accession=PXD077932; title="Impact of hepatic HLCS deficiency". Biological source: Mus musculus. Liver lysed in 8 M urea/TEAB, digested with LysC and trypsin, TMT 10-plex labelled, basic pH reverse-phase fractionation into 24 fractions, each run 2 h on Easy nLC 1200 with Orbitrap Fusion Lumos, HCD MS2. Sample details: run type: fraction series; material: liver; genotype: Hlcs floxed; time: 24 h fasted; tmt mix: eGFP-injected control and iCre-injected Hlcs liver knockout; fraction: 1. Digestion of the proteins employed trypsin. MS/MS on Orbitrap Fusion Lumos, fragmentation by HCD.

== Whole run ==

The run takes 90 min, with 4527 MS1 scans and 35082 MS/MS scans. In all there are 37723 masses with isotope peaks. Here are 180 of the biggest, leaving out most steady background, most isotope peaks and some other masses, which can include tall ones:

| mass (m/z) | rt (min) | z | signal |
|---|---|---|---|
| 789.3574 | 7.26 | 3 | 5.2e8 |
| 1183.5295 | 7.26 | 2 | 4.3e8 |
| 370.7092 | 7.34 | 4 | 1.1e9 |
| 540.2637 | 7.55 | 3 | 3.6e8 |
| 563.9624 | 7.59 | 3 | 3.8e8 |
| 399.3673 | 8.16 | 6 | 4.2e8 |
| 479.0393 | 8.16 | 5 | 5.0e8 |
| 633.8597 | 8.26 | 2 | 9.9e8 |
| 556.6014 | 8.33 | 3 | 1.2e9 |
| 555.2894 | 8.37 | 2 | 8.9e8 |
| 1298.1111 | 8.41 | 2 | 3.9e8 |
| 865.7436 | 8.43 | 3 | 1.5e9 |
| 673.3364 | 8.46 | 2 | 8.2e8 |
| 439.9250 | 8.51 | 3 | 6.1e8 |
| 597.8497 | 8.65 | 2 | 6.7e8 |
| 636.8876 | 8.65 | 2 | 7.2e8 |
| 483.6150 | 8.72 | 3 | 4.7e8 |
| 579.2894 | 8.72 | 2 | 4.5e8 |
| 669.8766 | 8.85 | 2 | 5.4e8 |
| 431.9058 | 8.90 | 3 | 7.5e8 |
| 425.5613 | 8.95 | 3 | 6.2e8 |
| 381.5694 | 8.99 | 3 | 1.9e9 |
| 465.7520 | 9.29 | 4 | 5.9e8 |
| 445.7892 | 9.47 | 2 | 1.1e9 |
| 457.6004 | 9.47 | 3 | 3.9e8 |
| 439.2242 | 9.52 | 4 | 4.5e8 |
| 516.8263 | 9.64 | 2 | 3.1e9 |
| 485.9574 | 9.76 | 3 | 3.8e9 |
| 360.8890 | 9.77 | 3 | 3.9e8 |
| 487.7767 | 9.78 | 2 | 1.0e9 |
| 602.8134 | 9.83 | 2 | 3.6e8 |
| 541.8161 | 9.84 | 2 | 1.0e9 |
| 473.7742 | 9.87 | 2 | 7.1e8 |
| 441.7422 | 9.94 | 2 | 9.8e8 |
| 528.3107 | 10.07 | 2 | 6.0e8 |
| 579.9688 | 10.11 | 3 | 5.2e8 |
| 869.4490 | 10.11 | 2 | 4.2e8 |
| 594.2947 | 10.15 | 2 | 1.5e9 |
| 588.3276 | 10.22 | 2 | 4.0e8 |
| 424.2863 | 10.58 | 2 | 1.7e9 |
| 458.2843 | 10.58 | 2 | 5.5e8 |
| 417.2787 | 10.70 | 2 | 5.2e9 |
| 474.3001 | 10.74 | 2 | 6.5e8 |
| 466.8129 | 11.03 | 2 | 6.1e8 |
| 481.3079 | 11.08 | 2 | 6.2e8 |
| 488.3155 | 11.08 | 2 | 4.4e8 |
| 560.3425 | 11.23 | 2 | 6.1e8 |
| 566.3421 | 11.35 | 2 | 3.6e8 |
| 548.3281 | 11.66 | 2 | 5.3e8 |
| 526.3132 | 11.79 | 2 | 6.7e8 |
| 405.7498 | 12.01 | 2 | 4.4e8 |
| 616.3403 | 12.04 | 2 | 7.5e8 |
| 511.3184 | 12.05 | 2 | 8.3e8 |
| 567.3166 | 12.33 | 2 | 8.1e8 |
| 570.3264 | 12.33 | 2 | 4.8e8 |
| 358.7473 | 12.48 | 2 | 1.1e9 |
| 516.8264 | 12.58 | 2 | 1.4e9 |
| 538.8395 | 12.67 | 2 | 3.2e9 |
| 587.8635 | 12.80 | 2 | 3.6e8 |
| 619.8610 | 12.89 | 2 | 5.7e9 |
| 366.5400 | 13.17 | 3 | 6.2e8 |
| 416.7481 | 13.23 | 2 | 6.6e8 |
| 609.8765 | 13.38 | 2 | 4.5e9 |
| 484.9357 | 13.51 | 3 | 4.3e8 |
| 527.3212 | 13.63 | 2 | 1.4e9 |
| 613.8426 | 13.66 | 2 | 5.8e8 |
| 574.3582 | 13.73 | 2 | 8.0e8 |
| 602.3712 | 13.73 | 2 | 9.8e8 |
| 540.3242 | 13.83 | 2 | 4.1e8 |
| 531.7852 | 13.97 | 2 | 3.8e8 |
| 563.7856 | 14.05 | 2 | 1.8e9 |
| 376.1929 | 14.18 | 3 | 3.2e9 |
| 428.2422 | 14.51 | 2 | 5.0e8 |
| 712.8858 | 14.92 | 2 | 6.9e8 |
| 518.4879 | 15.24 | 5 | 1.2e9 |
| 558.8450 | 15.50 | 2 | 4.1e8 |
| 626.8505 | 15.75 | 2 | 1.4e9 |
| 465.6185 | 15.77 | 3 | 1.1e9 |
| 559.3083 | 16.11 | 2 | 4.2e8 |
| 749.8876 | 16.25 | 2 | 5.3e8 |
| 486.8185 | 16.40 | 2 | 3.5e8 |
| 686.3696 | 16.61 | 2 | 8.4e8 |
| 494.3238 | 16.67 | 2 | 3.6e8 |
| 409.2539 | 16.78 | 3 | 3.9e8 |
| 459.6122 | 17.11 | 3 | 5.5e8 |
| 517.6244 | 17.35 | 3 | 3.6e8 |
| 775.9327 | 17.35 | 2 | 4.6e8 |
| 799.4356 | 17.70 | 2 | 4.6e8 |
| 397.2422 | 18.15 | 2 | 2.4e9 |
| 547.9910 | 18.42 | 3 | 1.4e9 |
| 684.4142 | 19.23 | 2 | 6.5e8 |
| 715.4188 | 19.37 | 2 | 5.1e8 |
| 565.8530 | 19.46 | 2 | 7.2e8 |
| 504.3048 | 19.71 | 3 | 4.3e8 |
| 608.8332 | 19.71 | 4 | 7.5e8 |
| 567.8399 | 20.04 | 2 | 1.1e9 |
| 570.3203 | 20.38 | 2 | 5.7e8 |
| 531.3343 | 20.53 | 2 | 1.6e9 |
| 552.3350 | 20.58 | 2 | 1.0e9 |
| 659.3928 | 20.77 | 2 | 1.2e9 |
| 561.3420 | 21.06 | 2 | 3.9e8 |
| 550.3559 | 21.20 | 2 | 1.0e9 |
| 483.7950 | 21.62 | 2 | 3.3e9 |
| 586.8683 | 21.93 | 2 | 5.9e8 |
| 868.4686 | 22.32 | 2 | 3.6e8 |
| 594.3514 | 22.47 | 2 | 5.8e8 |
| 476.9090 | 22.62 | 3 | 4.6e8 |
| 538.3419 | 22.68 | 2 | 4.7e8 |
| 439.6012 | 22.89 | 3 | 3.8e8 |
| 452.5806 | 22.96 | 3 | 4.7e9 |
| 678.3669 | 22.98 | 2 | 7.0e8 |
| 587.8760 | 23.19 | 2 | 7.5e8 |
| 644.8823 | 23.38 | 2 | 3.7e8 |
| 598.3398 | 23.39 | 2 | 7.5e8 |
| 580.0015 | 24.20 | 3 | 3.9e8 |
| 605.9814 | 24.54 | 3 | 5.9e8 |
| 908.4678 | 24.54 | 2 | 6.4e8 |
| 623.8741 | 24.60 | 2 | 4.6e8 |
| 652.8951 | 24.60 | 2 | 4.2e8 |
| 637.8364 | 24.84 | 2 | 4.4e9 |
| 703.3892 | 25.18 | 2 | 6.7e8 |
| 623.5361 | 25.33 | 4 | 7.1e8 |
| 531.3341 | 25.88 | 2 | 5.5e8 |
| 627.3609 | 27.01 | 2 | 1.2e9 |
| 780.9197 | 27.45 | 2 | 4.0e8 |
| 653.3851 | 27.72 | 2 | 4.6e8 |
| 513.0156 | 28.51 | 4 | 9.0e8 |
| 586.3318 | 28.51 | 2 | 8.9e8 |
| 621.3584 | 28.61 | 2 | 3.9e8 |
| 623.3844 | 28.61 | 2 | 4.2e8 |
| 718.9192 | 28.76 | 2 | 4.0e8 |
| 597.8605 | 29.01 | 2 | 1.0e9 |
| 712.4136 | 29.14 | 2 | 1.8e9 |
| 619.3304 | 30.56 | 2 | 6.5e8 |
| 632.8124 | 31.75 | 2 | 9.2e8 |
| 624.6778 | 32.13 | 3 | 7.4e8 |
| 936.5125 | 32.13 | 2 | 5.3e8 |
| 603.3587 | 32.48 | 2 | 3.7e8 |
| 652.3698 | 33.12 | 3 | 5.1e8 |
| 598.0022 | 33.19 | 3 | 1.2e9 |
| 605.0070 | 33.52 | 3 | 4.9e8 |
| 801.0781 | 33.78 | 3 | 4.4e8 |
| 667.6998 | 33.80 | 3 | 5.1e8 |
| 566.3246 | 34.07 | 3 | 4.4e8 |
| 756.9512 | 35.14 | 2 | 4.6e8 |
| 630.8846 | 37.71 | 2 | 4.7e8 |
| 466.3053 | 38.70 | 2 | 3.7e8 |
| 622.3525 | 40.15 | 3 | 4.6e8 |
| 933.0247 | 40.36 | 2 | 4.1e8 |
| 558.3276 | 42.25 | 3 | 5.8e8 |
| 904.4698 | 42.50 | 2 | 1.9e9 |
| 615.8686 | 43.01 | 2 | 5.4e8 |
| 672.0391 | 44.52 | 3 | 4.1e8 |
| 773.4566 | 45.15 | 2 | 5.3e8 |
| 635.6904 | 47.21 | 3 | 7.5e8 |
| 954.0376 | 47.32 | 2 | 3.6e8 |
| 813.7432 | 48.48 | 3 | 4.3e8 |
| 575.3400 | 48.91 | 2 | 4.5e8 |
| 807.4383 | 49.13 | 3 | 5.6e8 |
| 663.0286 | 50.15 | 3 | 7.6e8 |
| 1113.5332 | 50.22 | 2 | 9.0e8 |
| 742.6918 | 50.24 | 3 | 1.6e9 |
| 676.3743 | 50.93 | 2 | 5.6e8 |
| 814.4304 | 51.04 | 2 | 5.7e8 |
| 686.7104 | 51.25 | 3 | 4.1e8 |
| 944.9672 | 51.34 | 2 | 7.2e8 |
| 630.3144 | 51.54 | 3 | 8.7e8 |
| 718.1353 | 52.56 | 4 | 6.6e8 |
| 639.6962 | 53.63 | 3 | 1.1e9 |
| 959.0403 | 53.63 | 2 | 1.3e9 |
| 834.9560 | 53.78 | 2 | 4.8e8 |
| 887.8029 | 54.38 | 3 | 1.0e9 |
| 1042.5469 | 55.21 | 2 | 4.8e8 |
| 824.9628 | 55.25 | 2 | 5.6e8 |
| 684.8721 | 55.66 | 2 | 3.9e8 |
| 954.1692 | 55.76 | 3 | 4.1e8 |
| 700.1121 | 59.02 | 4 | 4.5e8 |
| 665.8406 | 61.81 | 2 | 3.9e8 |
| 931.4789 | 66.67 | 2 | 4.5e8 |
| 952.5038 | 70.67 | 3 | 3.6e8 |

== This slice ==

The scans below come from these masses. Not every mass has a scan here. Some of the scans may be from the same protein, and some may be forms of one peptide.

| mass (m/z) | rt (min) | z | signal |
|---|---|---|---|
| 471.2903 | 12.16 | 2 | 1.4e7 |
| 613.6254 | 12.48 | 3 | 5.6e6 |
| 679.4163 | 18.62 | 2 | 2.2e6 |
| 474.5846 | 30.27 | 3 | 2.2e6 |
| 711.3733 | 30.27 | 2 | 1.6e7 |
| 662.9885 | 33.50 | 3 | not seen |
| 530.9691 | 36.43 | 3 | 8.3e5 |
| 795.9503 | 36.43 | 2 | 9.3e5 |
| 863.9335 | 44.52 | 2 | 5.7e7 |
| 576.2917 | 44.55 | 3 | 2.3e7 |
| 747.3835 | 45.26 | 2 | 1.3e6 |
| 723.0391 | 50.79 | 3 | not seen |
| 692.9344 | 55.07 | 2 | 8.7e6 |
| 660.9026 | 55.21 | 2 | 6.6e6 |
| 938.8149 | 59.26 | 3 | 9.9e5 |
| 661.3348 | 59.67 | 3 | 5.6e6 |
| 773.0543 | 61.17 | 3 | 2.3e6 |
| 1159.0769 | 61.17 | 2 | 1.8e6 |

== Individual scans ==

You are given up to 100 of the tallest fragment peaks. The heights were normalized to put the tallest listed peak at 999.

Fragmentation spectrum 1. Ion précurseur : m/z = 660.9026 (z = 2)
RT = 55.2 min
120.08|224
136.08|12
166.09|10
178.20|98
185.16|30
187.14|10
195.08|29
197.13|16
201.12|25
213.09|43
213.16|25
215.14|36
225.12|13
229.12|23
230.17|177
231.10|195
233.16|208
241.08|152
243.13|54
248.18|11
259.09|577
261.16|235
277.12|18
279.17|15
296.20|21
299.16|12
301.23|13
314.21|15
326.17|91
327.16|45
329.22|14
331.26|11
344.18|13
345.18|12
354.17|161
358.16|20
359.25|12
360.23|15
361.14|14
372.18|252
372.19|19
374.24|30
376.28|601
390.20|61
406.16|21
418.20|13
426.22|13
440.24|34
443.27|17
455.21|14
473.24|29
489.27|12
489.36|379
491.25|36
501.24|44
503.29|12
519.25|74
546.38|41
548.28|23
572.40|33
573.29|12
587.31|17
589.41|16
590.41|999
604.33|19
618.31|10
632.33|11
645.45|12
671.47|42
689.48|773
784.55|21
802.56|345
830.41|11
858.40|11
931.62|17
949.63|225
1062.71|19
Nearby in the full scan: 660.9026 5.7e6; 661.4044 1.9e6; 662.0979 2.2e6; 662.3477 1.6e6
Rank 1: EEIFLVTLK(tmt)
ID confidence: 99%
Ion assignments: imm F = 120.08 | internal LV-CO = 185.16 | internal TL-CO = 187.14 | internal TL-H2O = 197.13 | internal VT = 201.12 | internal LV = 213.16 | internal TL = 215.14 | internal EI-H2O = 225.12 | tag ion = 230.17 | a2 = 231.10 | internal IF-CO = 233.16 | b2-H2O = 241.08 | internal EI = 243.13 | b2 = 259.09 | internal IF = 261.16 | internal LVT-H2O = 296.20 | internal LVT = 314.21 | a3 = 344.18 | b3-H2O = 354.17 | y1-NH3 = 359.25 | internal FLV = 360.23 | b3 = 372.18 | internal EIF-H2O = 372.19 | internal IFL = 374.24 | y1 = 376.28 | internal EIF = 390.20 | y2 = 489.36 | a4 = 491.25 | b4-H2O = 501.24 | internal EIFL = 503.29 | b4 = 519.25 | y3-H2O = 572.40 | y3 = 590.41 | a5 = 604.33 | b5 = 632.33 | y4-H2O = 671.47 | y4 = 689.48 | y5-H2O = 784.55 | y5 = 802.56 | y6-H2O = 931.62 | y6 = 949.63 | y7 = 1062.71

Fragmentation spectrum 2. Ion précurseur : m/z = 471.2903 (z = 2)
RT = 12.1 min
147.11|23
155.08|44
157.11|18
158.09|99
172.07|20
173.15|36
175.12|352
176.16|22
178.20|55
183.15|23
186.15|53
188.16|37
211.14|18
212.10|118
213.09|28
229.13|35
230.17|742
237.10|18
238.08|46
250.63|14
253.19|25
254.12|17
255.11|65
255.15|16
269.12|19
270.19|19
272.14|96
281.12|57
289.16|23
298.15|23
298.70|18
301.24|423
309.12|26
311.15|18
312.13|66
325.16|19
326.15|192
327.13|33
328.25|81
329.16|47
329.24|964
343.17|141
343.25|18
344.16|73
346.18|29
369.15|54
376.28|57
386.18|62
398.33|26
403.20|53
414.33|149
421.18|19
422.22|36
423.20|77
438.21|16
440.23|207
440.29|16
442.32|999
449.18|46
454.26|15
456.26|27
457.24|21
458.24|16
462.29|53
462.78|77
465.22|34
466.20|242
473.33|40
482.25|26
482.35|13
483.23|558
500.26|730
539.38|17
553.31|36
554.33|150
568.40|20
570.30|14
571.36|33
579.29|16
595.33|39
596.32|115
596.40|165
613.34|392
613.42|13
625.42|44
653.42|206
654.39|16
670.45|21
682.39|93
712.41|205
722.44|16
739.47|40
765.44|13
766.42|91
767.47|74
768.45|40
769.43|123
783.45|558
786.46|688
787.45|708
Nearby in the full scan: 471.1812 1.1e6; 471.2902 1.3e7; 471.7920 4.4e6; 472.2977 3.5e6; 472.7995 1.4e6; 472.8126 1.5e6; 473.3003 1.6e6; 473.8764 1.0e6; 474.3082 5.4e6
Rank 1: (tmt)-VIPGGNR
ID confidence: 99%
Ion assignments: internal PG = 155.08 | y1-H2O = 157.11 | y1-NH3 = 158.09 | internal GN = 172.07 | y1 = 175.12 | internal IP-CO = 183.15 | internal IP = 211.14 | internal PGG = 212.10 | tag ion = 230.17 | y5++ = 250.63 | y2-NH3 = 272.14 | y2 = 289.16 | a1 = 301.24 | internal PGGN = 326.15 | y3-NH3 = 329.16 | b1 = 329.24 | y3 = 346.18 | y4-NH3 = 386.18 | y4 = 403.20 | a2 = 414.33 | b2 = 442.32 | precursor-H2O++ = 462.29 | precursor-NH3++ = 462.78 | y5-NH3 = 483.23 | y5 = 500.26 | b3 = 539.38 | a4 = 568.40 | y6-NH3 = 596.32 | b4 = 596.40 | y6 = 613.34 | a5 = 625.42 | b5 = 653.42 | a6 = 739.47 | b6 = 767.47

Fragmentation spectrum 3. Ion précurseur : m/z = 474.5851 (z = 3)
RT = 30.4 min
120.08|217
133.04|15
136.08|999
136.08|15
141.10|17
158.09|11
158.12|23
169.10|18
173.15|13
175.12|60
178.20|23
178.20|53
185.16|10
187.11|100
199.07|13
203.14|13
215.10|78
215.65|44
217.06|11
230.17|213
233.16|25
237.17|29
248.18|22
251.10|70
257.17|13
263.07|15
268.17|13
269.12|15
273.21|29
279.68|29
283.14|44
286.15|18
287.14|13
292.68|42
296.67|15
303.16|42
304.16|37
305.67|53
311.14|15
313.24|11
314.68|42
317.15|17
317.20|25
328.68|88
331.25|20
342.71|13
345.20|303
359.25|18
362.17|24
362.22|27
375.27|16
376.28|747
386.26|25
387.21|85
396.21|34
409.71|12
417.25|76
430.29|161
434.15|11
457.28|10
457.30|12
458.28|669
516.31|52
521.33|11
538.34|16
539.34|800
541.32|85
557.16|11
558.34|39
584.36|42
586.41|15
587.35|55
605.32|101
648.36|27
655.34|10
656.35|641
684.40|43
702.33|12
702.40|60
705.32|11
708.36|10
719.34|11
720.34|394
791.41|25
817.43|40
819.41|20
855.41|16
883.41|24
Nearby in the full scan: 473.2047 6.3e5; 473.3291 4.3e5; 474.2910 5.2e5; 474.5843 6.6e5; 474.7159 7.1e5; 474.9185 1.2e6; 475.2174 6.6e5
Rank 1: (tmt)-DIM(ox)DYYK(tmt)
ID confidence: 99%
Ion assignments: imm Y = 136.08 | tag ion = 230.17 | internal M(ox)D = 263.07 | a1 = 317.20 | b1 = 345.20 | y1-NH3 = 359.25 | y1 = 376.28 | a2 = 430.29 | b2 = 458.28 | y2-H2O = 521.33 | y2 = 539.34 | b3-CH4SO = 541.32 | b3 = 605.32 | b4-CH4SO = 656.35 | b4-H2O = 702.33 | y3 = 702.40 | b4 = 720.34 | y4 = 817.43 | b5-CH4SO = 819.41 | a5 = 855.41 | b5 = 883.41

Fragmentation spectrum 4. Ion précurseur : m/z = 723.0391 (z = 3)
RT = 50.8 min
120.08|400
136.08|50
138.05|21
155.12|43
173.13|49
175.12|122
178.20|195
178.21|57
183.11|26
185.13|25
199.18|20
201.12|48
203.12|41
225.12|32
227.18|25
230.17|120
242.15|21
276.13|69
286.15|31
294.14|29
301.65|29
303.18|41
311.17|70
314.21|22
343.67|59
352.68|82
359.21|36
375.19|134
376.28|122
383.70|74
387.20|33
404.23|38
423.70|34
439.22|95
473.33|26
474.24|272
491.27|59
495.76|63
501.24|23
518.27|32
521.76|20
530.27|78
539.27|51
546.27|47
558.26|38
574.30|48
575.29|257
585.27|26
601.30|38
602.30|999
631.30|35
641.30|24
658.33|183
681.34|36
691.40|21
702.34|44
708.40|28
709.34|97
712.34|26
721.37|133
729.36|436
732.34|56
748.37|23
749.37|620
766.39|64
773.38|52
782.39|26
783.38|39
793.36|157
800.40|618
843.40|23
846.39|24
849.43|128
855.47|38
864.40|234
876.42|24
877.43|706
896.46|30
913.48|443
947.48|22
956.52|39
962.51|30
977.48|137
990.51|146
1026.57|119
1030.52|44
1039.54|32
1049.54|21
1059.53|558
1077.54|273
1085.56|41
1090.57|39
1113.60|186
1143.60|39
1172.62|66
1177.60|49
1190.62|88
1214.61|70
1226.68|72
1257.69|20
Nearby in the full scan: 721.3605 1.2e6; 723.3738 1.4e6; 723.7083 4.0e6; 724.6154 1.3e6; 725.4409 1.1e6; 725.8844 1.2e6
Rank 1: (tmt)-EDQFQLSLLAAM(ox)GNTQR
ID confidence: 99%
Ion assignments: imm F = 120.08 | internal LS-CO = 173.13 | y1 = 175.12 | internal LS-H2O = 183.11 | internal LA = 185.13 | internal LL-CO = 199.18 | internal LS = 201.12 | internal LL = 227.18 | tag ion = 230.17 | internal QL = 242.15 | internal QF = 276.13 | y2-NH3 = 286.15 | y2 = 303.18 | internal LSL = 314.21 | b1 = 359.21 | y3-NH3 = 387.20 | y3 = 404.23 | y8-H2O++ = 423.70 | b2 = 474.24 | y4-NH3 = 501.24 | y4 = 518.27 | y5-NH3 = 558.26 | a3 = 574.30 | y5 = 575.29 | b3-NH3 = 585.27 | b3 = 602.30 | y6-CH4SO = 658.33 | a4 = 721.37 | y7-CH4SO = 729.36 | b4-NH3 = 732.34 | b4 = 749.37 | y7 = 793.36 | y8-CH4SO = 800.40 | y8-H2O = 846.39 | a5 = 849.43 | y8 = 864.40 | b5 = 877.43 | y9-CH4SO = 913.48 | a6 = 962.51 | y9 = 977.48 | b6 = 990.51 | y10-CH4SO = 1026.57 | a7 = 1049.54 | b7-H2O = 1059.53 | b7 = 1077.54 | y10 = 1090.57 | y11-CH4SO = 1113.60 | b8-H2O = 1172.62 | y11 = 1177.60 | b8 = 1190.62 | y12-CH4SO = 1226.68

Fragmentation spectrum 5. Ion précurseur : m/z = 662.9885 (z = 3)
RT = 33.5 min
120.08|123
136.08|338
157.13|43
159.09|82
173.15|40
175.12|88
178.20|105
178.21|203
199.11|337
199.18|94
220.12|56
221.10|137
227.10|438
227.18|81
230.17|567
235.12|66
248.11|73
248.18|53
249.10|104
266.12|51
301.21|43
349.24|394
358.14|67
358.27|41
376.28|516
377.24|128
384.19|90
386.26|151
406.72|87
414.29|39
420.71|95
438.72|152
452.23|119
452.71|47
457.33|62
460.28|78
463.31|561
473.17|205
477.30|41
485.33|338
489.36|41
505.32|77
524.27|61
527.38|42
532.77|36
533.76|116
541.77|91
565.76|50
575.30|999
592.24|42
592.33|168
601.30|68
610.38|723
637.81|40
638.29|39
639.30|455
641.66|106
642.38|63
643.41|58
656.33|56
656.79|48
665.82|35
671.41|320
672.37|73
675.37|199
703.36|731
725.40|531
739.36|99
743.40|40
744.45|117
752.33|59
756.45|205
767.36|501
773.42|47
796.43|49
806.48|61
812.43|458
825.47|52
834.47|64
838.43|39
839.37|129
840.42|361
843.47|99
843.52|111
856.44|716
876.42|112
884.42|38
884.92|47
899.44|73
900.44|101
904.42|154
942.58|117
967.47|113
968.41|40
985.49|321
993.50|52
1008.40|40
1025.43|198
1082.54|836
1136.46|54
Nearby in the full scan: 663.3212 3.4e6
Rank 1: (tmt)-GVVWYQGESNADYNR
ID confidence: 90%
Ion assignments: imm Y = 136.08 | imm W = 159.09 | y1 = 175.12 | tag ion = 230.17 | a2 = 358.27 | b2 = 386.26 | y3 = 452.23 | a3 = 457.33 | b3 = 485.33 | y5 = 638.29 | a4 = 643.41 | b4 = 671.41 | y6 = 752.33 | a5 = 806.48 | b5 = 834.47 | y7 = 839.37 | y8 = 968.41 | y9-NH3 = 1008.40 | y9 = 1025.43 | y10-NH3 = 1136.46
Looks chimeric with: (tmt)-FM(ox)DQHPEMDFSK(tmt), charge 3, m/z 662.65; its peaks: y1 = 376.28 | y2 = 463.31 | b2 = 524.27 | y3 = 610.38 | b3 = 639.30 | y4 = 725.40 | b4 = 767.36 | y5 = 856.44 | b5 = 904.42 | y6 = 985.49 | y7 = 1082.54

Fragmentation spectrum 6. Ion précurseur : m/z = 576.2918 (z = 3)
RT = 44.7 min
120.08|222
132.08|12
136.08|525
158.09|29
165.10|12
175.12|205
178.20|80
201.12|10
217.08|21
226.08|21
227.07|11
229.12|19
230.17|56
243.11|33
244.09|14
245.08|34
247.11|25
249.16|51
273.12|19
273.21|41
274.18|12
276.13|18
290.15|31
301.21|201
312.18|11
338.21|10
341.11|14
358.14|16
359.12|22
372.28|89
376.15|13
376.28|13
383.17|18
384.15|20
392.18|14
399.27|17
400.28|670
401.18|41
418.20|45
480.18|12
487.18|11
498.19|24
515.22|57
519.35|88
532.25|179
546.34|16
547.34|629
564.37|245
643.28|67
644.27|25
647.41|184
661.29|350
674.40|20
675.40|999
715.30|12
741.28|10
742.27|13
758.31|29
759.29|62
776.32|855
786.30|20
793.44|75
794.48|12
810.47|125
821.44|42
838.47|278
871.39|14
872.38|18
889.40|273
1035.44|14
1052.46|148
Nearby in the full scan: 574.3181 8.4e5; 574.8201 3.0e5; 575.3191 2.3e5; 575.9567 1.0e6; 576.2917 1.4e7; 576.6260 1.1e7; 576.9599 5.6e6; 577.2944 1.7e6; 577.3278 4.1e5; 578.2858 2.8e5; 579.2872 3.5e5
Rank 1: (tmt)-AVFQYIDENQDR
ID confidence: 99%
Ion assignments: imm F = 120.08 | imm Y = 136.08 | y1-NH3 = 158.09 | y1 = 175.12 | internal ID-CO = 201.12 | internal DE-CO = 217.08 | internal EN-H2O = 226.08 | internal DE-H2O = 227.07 | internal ID = 229.12 | tag ion = 230.17 | internal NQ = 243.11 | internal EN = 244.09 | internal DE = 245.08 | y2-NH3 = 273.12 | a1 = 273.21 | internal FQ = 276.13 | y2 = 290.15 | b1 = 301.21 | internal DEN-H2O = 341.11 | internal NQD = 358.14 | internal DEN = 359.12 | a2 = 372.28 | internal YID = 392.18 | b2 = 400.28 | y3-NH3 = 401.18 | y3 = 418.20 | internal DENQ = 487.18 | y4-NH3 = 515.22 | a3 = 519.35 | y4 = 532.25 | b3 = 547.34 | y5-H2O = 643.28 | y5-NH3 = 644.27 | a4 = 647.41 | y5 = 661.29 | b4 = 675.40 | y6-H2O = 758.31 | y6-NH3 = 759.29 | y6 = 776.32 | a5 = 810.47 | b5-NH3 = 821.44 | b5 = 838.47 | y7-H2O = 871.39 | y7-NH3 = 872.38 | y7 = 889.40 | y8-NH3 = 1035.44 | y8 = 1052.46

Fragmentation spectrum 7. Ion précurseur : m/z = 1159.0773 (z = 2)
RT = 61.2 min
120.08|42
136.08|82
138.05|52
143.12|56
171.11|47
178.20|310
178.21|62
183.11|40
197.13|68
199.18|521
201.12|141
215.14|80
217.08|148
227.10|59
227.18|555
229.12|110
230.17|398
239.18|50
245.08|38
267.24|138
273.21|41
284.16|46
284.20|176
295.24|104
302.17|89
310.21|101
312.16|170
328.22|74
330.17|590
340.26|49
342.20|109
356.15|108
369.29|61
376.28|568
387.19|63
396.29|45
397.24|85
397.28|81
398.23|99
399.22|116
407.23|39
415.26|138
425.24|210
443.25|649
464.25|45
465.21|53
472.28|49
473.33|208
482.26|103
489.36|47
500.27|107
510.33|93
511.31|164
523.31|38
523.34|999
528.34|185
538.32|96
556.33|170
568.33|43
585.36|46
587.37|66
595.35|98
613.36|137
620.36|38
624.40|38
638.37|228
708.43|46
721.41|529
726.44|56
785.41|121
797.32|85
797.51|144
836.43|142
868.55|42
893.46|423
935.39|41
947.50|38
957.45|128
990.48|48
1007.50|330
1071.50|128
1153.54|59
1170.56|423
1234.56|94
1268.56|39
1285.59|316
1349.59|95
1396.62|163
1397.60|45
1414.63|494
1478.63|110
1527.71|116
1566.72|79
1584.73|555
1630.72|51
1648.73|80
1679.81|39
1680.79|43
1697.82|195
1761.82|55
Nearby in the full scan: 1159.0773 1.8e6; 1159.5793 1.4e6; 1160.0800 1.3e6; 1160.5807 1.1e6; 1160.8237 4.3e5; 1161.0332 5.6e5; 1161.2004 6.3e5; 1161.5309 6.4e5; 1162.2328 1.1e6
Rank 1: LLTDILGIEDYNGDM(ox)DFK(tmt)
ID confidence: 99%
Ion assignments: imm F = 120.08 | imm Y = 136.08 | a2 = 199.18 | b2 = 227.18 | tag ion = 230.17 | internal ILG = 284.20 | b3-H2O = 310.21 | internal LTD-H2O = 312.16 | b3 = 328.22 | internal LTD = 330.17 | internal DIL = 342.20 | y1 = 376.28 | internal ILGI = 397.28 | internal DILG = 399.22 | a4 = 415.26 | b4-H2O = 425.24 | b4 = 443.25 | y2 = 523.34 | a5 = 528.34 | b5-H2O = 538.32 | b5 = 556.33 | y3-H2O = 620.36 | y3 = 638.37 | b7-H2O = 708.43 | y4-CH4SO = 721.41 | b7 = 726.44 | y4 = 785.41 | y5-CH4SO = 836.43 | y6-CH4SO = 893.46 | y6 = 957.45 | y7-CH4SO = 1007.50 | y7 = 1071.50 | y8-CH4SO = 1170.56 | y8 = 1234.56 | y9-CH4SO = 1285.59 | y9 = 1349.59 | y10-CH4SO = 1414.63 | y10 = 1478.63 | y11-CH4SO = 1527.71 | y12-CH4SO = 1584.73 | y12-H2O = 1630.72 | y12 = 1648.73 | y13-CH4SO = 1697.82 | y13 = 1761.82

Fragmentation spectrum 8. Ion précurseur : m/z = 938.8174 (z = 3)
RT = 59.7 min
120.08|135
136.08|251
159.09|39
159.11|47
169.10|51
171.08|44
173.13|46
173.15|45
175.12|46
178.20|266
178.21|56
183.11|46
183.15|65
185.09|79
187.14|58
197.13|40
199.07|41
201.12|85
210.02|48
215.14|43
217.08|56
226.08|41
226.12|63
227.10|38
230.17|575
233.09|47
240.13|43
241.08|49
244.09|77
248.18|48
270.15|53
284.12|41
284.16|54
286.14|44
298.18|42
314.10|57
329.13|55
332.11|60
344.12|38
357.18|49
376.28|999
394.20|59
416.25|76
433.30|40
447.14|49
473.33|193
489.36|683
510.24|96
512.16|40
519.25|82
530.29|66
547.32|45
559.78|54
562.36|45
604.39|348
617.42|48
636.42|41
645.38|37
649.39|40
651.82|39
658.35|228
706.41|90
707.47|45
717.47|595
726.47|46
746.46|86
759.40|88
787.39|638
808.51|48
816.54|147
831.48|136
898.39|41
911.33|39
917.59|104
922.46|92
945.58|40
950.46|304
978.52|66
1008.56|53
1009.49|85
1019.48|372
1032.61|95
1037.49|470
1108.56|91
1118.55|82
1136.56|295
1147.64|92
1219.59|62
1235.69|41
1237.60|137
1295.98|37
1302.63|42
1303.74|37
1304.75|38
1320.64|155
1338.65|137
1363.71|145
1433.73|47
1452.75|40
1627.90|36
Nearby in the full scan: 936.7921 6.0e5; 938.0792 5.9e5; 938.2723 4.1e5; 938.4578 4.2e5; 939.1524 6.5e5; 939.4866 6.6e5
Rank 1: (tmt)-WGGQEYSVTTLSEDDTVLDLK(tmt)
ID confidence: 99%
Ion assignments: imm Y = 136.08 | imm W = 159.09 | internal VT-CO = 173.13 | internal VT-H2O = 183.11 | internal TL-CO = 187.14 | internal TL-H2O = 197.13 | internal SE-H2O = 199.07 | internal VT = 201.12 | internal TL = 215.14 | internal SE = 217.08 | tag ion = 230.17 | internal SED-H2O = 314.10 | internal SED = 332.11 | y1 = 376.28 | b1 = 416.25 | internal SEDD = 447.14 | y2 = 489.36 | b3 = 530.29 | y3 = 604.39 | b4 = 658.35 | y4 = 717.47 | a5 = 759.40 | b5 = 787.39 | y5 = 816.54 | y6 = 917.59 | a6 = 922.46 | b6 = 950.46 | a7 = 1009.49 | b7-H2O = 1019.48 | y7 = 1032.61 | b7 = 1037.49 | a8 = 1108.56 | b8-H2O = 1118.55 | b8 = 1136.56 | y8 = 1147.64 | b9-H2O = 1219.59 | b9 = 1237.60 | b10-H2O = 1320.64 | b10 = 1338.65 | y10 = 1363.71 | b11-H2O = 1433.73

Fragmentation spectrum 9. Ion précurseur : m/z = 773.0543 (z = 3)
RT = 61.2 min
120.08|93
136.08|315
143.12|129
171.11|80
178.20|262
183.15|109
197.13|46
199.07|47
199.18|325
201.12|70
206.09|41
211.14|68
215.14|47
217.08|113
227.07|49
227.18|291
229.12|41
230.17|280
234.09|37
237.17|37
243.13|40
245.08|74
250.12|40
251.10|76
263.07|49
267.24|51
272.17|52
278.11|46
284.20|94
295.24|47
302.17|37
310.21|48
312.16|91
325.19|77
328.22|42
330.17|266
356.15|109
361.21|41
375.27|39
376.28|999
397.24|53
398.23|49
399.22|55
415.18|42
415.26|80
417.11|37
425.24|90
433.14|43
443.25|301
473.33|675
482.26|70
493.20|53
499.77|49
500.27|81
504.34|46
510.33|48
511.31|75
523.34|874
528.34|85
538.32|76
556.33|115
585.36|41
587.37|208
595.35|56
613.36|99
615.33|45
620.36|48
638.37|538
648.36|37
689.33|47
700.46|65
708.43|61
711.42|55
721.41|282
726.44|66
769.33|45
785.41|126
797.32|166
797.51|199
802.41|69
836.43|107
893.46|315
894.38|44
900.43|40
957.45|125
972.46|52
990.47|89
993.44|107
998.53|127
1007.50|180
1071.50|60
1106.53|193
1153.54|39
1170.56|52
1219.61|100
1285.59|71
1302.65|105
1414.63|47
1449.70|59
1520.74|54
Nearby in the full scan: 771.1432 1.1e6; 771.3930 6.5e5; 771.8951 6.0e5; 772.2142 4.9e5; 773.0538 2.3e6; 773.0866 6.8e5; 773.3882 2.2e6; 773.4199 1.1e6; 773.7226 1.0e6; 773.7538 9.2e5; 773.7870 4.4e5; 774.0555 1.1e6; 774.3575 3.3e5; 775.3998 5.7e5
Same neutral mass as scan 7, in a different charge state and at about the same time. The peaks in common include that scan's b5, b7, y1, y2, y3, y4, y6 and y7.
Rank 1: LLTDILGIEDYNGDM(ox)DFK(tmt)
ID confidence: 95%
Ion assignments: imm F = 120.08 | imm Y = 136.08 | a2 = 199.18 | b2 = 227.18 | tag ion = 230.17 | internal ILG = 284.20 | b3-H2O = 310.21 | internal LTD-H2O = 312.16 | b3 = 328.22 | internal LTD = 330.17 | y1 = 376.28 | internal DILG = 399.22 | internal GIED = 415.18 | a4 = 415.26 | b4-H2O = 425.24 | b4 = 443.25 | y2 = 523.34 | a5 = 528.34 | b5-H2O = 538.32 | b5 = 556.33 | y3-H2O = 620.36 | y3 = 638.37 | b7-H2O = 708.43 | y4-CH4SO = 721.41 | b7 = 726.44 | y4 = 785.41 | y5-CH4SO = 836.43 | y6-CH4SO = 893.46 | y5 = 900.43 | y6 = 957.45 | y7-CH4SO = 1007.50 | y7 = 1071.50 | y8-CH4SO = 1170.56 | y9-CH4SO = 1285.59 | y10-CH4SO = 1414.63

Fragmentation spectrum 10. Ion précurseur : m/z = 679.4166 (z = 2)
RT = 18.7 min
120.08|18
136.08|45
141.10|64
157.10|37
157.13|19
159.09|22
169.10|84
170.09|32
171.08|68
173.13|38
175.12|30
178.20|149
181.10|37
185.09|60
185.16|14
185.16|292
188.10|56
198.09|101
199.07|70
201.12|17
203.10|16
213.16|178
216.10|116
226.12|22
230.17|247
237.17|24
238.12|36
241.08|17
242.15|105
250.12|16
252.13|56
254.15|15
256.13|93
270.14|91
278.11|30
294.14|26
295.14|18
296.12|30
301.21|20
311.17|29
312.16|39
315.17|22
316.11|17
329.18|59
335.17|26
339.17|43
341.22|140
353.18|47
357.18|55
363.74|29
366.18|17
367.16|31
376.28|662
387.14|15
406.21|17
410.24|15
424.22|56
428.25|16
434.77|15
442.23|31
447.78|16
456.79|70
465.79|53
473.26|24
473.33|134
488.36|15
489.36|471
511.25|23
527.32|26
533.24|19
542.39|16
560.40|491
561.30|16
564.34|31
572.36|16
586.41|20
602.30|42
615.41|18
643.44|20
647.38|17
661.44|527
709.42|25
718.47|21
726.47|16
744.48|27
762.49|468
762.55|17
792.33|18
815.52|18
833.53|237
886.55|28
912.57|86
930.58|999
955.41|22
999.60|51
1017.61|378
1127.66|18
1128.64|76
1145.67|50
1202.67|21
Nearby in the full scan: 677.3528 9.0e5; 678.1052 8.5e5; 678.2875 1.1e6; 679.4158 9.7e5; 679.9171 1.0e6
Rank 1: VLQSPATTALK(tmt)
ID confidence: 99%
Ion assignments: internal PA-CO = 141.10 | internal SP-CO = 157.10 | internal PA = 169.10 | internal SP = 185.09 | a2 = 185.16 | internal QS-CO = 188.10 | internal QS-H2O = 198.09 | internal TT = 203.10 | b2 = 213.16 | internal QS = 216.10 | tag ion = 230.17 | internal SPA-H2O = 238.12 | internal LQ = 242.15 | internal PAT-H2O = 252.13 | internal SPA = 256.13 | internal PAT = 270.14 | internal LQS-H2O = 311.17 | internal LQS = 329.18 | b3 = 341.22 | internal SPAT = 357.18 | y1 = 376.28 | b4-H2O = 410.24 | b4 = 428.25 | internal PATTA = 442.23 | y7-H2O++ = 456.79 | y7++ = 465.79 | y2 = 489.36 | y3-H2O = 542.39 | y3 = 560.40 | y9-H2O++ = 564.34 | y4-H2O = 643.44 | y4 = 661.44 | y5-H2O = 744.48 | y5 = 762.49 | y6-H2O = 815.52 | y6 = 833.53 | y7-H2O = 912.57 | y7 = 930.58 | y8-H2O = 999.60 | y8 = 1017.61 | y9-H2O = 1127.66 | y9-NH3 = 1128.64 | y9 = 1145.67

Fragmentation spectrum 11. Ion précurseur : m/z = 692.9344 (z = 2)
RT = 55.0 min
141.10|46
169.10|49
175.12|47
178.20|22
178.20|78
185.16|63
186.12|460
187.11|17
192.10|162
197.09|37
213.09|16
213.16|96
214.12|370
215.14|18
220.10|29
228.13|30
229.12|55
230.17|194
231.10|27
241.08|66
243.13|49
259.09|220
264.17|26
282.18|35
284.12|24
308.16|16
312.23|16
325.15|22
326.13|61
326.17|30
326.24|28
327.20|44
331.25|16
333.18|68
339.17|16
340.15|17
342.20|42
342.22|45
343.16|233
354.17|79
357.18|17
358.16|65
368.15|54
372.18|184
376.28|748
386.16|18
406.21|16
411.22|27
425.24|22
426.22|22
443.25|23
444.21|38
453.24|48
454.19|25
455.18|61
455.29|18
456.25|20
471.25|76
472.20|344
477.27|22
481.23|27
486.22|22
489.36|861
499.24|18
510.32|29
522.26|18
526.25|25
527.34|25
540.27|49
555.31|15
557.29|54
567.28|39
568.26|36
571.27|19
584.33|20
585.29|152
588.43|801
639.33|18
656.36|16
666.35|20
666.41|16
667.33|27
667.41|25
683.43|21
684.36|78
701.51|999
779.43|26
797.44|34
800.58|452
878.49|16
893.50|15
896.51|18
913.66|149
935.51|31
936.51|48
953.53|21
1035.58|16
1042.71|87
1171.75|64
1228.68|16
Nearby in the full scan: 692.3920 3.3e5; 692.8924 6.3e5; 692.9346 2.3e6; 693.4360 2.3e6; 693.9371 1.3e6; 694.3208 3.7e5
Rank 1: NVEELVIVLK(tmt)
ID confidence: 99%
Ion assignments: internal LV-CO = 185.16 | a2 = 186.12 | b2-NH3 = 197.09 | internal LV = 213.16 | b2 = 214.12 | internal EL-CO = 215.14 | internal VE = 229.12 | tag ion = 230.17 | internal EE-CO = 231.10 | internal EE-H2O = 241.08 | internal EL = 243.13 | internal EE = 259.09 | internal VIV = 312.23 | b3-H2O = 325.15 | b3-NH3 = 326.13 | internal LVI = 326.24 | internal VEE-H2O = 340.15 | internal ELV = 342.20 | b3 = 343.16 | internal EEL-H2O = 354.17 | internal VEE = 358.16 | internal EEL = 372.18 | y1 = 376.28 | a4 = 444.21 | b4-H2O = 454.19 | b4-NH3 = 455.18 | internal ELVI = 455.29 | internal VEEL = 471.25 | b4 = 472.20 | y2 = 489.36 | a5 = 557.29 | b5-H2O = 567.28 | b5-NH3 = 568.26 | b5 = 585.29 | y3 = 588.43 | a6 = 656.36 | b6-H2O = 666.35 | b6-NH3 = 667.33 | b6 = 684.36 | y4 = 701.51 | b7-H2O = 779.43 | b7 = 797.44 | y5 = 800.58 | b8-H2O = 878.49 | b8 = 896.51 | y6 = 913.66 | y7 = 1042.71 | y8 = 1171.75

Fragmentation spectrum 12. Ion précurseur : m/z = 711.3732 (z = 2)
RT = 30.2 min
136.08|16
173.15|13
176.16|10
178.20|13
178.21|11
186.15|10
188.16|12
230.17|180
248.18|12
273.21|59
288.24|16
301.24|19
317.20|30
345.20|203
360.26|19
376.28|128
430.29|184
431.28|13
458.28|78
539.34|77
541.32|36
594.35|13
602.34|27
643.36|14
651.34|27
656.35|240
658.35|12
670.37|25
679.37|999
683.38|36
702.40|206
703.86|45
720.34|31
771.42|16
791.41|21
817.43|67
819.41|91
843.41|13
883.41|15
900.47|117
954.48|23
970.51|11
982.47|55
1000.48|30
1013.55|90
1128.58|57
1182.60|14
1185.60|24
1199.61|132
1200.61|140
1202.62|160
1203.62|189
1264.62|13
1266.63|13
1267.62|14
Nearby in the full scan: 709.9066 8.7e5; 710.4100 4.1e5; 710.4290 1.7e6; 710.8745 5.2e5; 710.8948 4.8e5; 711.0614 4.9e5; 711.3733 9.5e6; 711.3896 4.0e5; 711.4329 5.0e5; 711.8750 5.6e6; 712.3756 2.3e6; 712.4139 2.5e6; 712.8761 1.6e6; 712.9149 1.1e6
Same neutral mass as scan 3, at another charge and at about the same time. Shared peaks include that scan's b1, b2, b4, b5, y1, y2, y3 and y4.
Rank 1: (tmt)-DIM(ox)DYYK(tmt)
ID confidence: 99%
Ion assignments: imm Y = 136.08 | tag ion = 230.17 | a1 = 317.20 | b1 = 345.20 | y1 = 376.28 | a2 = 430.29 | b2 = 458.28 | y2 = 539.34 | b3-CH4SO = 541.32 | b4-CH4SO = 656.35 | precursor-CH4SO++ = 679.37 | y3 = 702.40 | b4 = 720.34 | y4 = 817.43 | b5-CH4SO = 819.41 | b5 = 883.41 | y5-CH4SO = 900.47 | b6-CH4SO = 982.47 | y6-CH4SO = 1013.55

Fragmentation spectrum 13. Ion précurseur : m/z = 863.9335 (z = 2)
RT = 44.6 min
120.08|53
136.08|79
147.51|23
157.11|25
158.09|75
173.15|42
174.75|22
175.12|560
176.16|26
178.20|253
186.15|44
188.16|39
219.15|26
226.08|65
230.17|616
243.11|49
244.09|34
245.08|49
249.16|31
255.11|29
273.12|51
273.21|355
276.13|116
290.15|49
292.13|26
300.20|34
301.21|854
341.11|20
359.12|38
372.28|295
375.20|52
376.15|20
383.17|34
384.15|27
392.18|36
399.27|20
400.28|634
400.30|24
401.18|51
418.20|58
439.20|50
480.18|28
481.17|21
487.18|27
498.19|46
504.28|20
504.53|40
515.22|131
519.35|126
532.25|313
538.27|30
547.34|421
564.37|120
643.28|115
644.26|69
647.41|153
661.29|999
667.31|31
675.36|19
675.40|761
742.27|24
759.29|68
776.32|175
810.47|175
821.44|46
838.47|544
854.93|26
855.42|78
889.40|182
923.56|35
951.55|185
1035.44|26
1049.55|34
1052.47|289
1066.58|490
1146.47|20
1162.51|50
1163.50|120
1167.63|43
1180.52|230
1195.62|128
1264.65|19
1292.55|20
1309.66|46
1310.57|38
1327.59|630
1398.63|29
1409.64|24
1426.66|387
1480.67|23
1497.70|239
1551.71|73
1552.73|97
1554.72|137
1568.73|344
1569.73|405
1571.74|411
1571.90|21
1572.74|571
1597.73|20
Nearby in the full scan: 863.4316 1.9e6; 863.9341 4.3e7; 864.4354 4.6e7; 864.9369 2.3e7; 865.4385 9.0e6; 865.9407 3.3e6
The same neutral mass as scan 6, in a different charge state and at about the same time. Recurring here: that scan's y1, y2, y3, y4, y5, y6, y7 and y8.
Rank 1: (tmt)-AVFQYIDENQDR
ID confidence: 99%
Ion assignments: imm F = 120.08 | imm Y = 136.08 | y1-H2O = 157.11 | y1-NH3 = 158.09 | y1 = 175.12 | internal EN-H2O = 226.08 | tag ion = 230.17 | internal NQ = 243.11 | internal EN = 244.09 | internal DE = 245.08 | y2-NH3 = 273.12 | a1 = 273.21 | internal FQ = 276.13 | y2 = 290.15 | internal QY = 292.13 | b1 = 301.21 | internal DEN-H2O = 341.11 | internal DEN = 359.12 | a2 = 372.28 | internal VFQ = 375.20 | internal YID = 392.18 | b2 = 400.28 | y3-NH3 = 401.18 | y3 = 418.20 | internal FQY = 439.20 | internal DENQ = 487.18 | y4-NH3 = 515.22 | a3 = 519.35 | y4 = 532.25 | internal VFQY = 538.27 | b3 = 547.34 | y5-H2O = 643.28 | y5-NH3 = 644.26 | a4 = 647.41 | y5 = 661.29 | b4 = 675.40 | y6-NH3 = 759.29 | y6 = 776.32 | a5 = 810.47 | b5-NH3 = 821.44 | b5 = 838.47 | precursor-H2O++ = 854.93 | precursor-NH3++ = 855.42 | y7 = 889.40 | a6 = 923.56 | b6 = 951.55 | y8-NH3 = 1035.44 | b7-NH3 = 1049.55 | y8 = 1052.47 | b7 = 1066.58 | y9-H2O = 1162.51 | y9-NH3 = 1163.50 | a8 = 1167.63 | y9 = 1180.52 | b8 = 1195.62 | b9 = 1309.66 | y10-NH3 = 1310.57 | y10 = 1327.59 | y11-NH3 = 1409.64 | y11 = 1426.66

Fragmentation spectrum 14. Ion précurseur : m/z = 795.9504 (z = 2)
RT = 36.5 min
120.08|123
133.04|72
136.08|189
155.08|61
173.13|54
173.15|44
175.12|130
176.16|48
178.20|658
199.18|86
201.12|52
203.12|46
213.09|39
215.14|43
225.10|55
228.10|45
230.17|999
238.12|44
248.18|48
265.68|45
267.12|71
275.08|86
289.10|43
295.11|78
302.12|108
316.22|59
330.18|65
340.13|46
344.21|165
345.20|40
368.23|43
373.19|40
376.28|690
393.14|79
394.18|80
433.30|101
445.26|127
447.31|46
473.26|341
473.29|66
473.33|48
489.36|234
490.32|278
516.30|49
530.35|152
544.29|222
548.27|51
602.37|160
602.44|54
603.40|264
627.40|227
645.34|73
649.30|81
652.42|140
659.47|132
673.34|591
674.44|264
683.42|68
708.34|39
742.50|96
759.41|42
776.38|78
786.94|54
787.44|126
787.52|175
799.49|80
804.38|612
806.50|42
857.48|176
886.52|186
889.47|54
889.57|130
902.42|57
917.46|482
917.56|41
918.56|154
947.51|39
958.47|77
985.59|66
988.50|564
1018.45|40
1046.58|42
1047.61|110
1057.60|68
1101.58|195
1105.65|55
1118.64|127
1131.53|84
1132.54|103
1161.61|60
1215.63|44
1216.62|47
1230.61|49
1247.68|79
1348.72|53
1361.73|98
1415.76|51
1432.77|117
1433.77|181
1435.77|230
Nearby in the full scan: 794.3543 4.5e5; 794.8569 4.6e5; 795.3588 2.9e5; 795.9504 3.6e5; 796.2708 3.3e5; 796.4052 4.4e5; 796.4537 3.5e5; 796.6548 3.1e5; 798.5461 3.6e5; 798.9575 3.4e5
Rank 1: (tmt)-NEAEMLAINK(tmt)
ID confidence: 99%
Ion assignments: tag ion = 230.17 | a1 = 316.22 | b1 = 344.21 | y1 = 376.28 | a2 = 445.26 | b2 = 473.26 | y2-NH3 = 473.29 | y2 = 490.32 | a3 = 516.30 | b3 = 544.29 | y3 = 603.40 | a4 = 645.34 | b4 = 673.34 | y4 = 674.44 | a5 = 776.38 | precursor-H2O++ = 786.94 | precursor-NH3++ = 787.44 | y5 = 787.52 | b5 = 804.38 | a6 = 889.47 | b6 = 917.46 | y6 = 918.56 | b7 = 988.50 | y7 = 1047.61 | b8 = 1101.58 | y8 = 1118.64 | b9 = 1215.63 | y9 = 1247.68

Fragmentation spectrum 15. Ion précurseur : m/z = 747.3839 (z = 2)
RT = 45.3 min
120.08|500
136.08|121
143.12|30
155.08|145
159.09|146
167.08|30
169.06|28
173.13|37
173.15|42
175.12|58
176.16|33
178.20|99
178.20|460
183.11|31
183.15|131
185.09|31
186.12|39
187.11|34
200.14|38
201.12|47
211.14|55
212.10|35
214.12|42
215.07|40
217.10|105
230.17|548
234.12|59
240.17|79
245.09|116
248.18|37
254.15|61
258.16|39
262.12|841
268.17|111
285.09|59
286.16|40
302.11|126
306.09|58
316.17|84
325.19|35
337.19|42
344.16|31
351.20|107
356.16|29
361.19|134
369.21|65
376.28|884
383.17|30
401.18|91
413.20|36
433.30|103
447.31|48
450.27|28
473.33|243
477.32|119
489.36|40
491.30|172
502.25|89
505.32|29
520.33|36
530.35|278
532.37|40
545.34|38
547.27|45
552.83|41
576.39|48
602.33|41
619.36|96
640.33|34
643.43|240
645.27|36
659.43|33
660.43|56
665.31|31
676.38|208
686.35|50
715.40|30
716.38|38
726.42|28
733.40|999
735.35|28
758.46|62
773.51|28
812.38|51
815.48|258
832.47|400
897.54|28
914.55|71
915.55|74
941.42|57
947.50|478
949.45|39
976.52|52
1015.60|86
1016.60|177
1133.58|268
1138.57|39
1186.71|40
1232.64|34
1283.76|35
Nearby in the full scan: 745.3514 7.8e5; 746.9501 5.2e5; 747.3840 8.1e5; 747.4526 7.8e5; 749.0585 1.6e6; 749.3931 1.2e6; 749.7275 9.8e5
Rank 1: FNVWDVGGQDK(tmt)
ID confidence: 99%
Ion assignments: imm F = 120.08 | imm W = 159.09 | internal NV-CO = 186.12 | internal NV = 214.12 | tag ion = 230.17 | a2 = 234.12 | b2-NH3 = 245.09 | internal VW-CO = 258.16 | b2 = 262.12 | internal VW = 286.16 | internal WD = 302.11 | b3-NH3 = 344.16 | b3 = 361.19 | y1 = 376.28 | internal VWD = 401.18 | y2 = 491.30 | b4 = 547.27 | y3-NH3 = 602.33 | y3 = 619.36 | b5-NH3 = 645.27 | y4 = 676.38 | y5-H2O = 715.40 | y5-NH3 = 716.38 | y5 = 733.40 | y6 = 832.47 | y7 = 947.50 | y8 = 1133.58 | y9 = 1232.64

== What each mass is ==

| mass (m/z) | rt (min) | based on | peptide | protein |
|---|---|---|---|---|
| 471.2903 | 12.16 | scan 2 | (tmt)-VIPGGNR | Azgp1 |
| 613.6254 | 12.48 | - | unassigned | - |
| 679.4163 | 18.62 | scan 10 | VLQSPATTALK(tmt) | Pnpt1 |
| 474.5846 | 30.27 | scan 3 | (tmt)-DIM(ox)DYYK(tmt) | Azgp1 |
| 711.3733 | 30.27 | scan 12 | (tmt)-DIM(ox)DYYK(tmt) | Azgp1 |
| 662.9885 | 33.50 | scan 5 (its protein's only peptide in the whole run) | (tmt)-GVVWYQGESNADYNR | Siae (rests on one peptide) |
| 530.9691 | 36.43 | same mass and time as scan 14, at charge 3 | (tmt)-NEAEMLAINK(tmt) | Ces2e |
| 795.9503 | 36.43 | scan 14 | (tmt)-NEAEMLAINK(tmt) | Ces2e |
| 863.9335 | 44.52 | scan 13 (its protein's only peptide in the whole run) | (tmt)-AVFQYIDENQDR | Cndp2 (rests on one peptide) |
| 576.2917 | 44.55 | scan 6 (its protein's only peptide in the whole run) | (tmt)-AVFQYIDENQDR | Cndp2 (rests on one peptide) |
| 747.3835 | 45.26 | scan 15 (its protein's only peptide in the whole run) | FNVWDVGGQDK(tmt) | Arf6 (rests on one peptide) |
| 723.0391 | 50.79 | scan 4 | (tmt)-EDQFQLSLLAAM(ox)GNTQR | Copb1 |
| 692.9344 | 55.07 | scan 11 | NVEELVIVLK(tmt) | Copb1 |
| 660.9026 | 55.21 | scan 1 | EEIFLVTLK(tmt) | Azgp1 |
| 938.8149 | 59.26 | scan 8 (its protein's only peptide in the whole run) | (tmt)-WGGQEYSVTTLSEDDTVLDLK(tmt) | Ublcp1 (rests on one peptide) |
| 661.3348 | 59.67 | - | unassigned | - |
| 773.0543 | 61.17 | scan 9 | LLTDILGIEDYNGDM(ox)DFK(tmt) | Pnpt1 |
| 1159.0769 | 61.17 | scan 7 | LLTDILGIEDYNGDM(ox)DFK(tmt) | Pnpt1 |

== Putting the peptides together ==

- Scans 1, 2, 3 and 12: 3 peptides of Zinc-alpha-2-glycoprotein (Azgp1, Q64726). These scans cover residues 89-104 and 210-216 of its 307 residues.
- Scans 4 and 11: 2 peptides of Coatomer subunit beta (Copb1, Q9JIF7). These scans cover residues 352-361 and 686-702 of its 953 residues.
- Scans 7, 9 and 10: 2 peptides of Polyribonucleotide nucleotidyltransferase 1, mitochondrial (Pnpt1, Q8K1R3). These scans cover residues 529-546 and 751-761 of its 783 residues.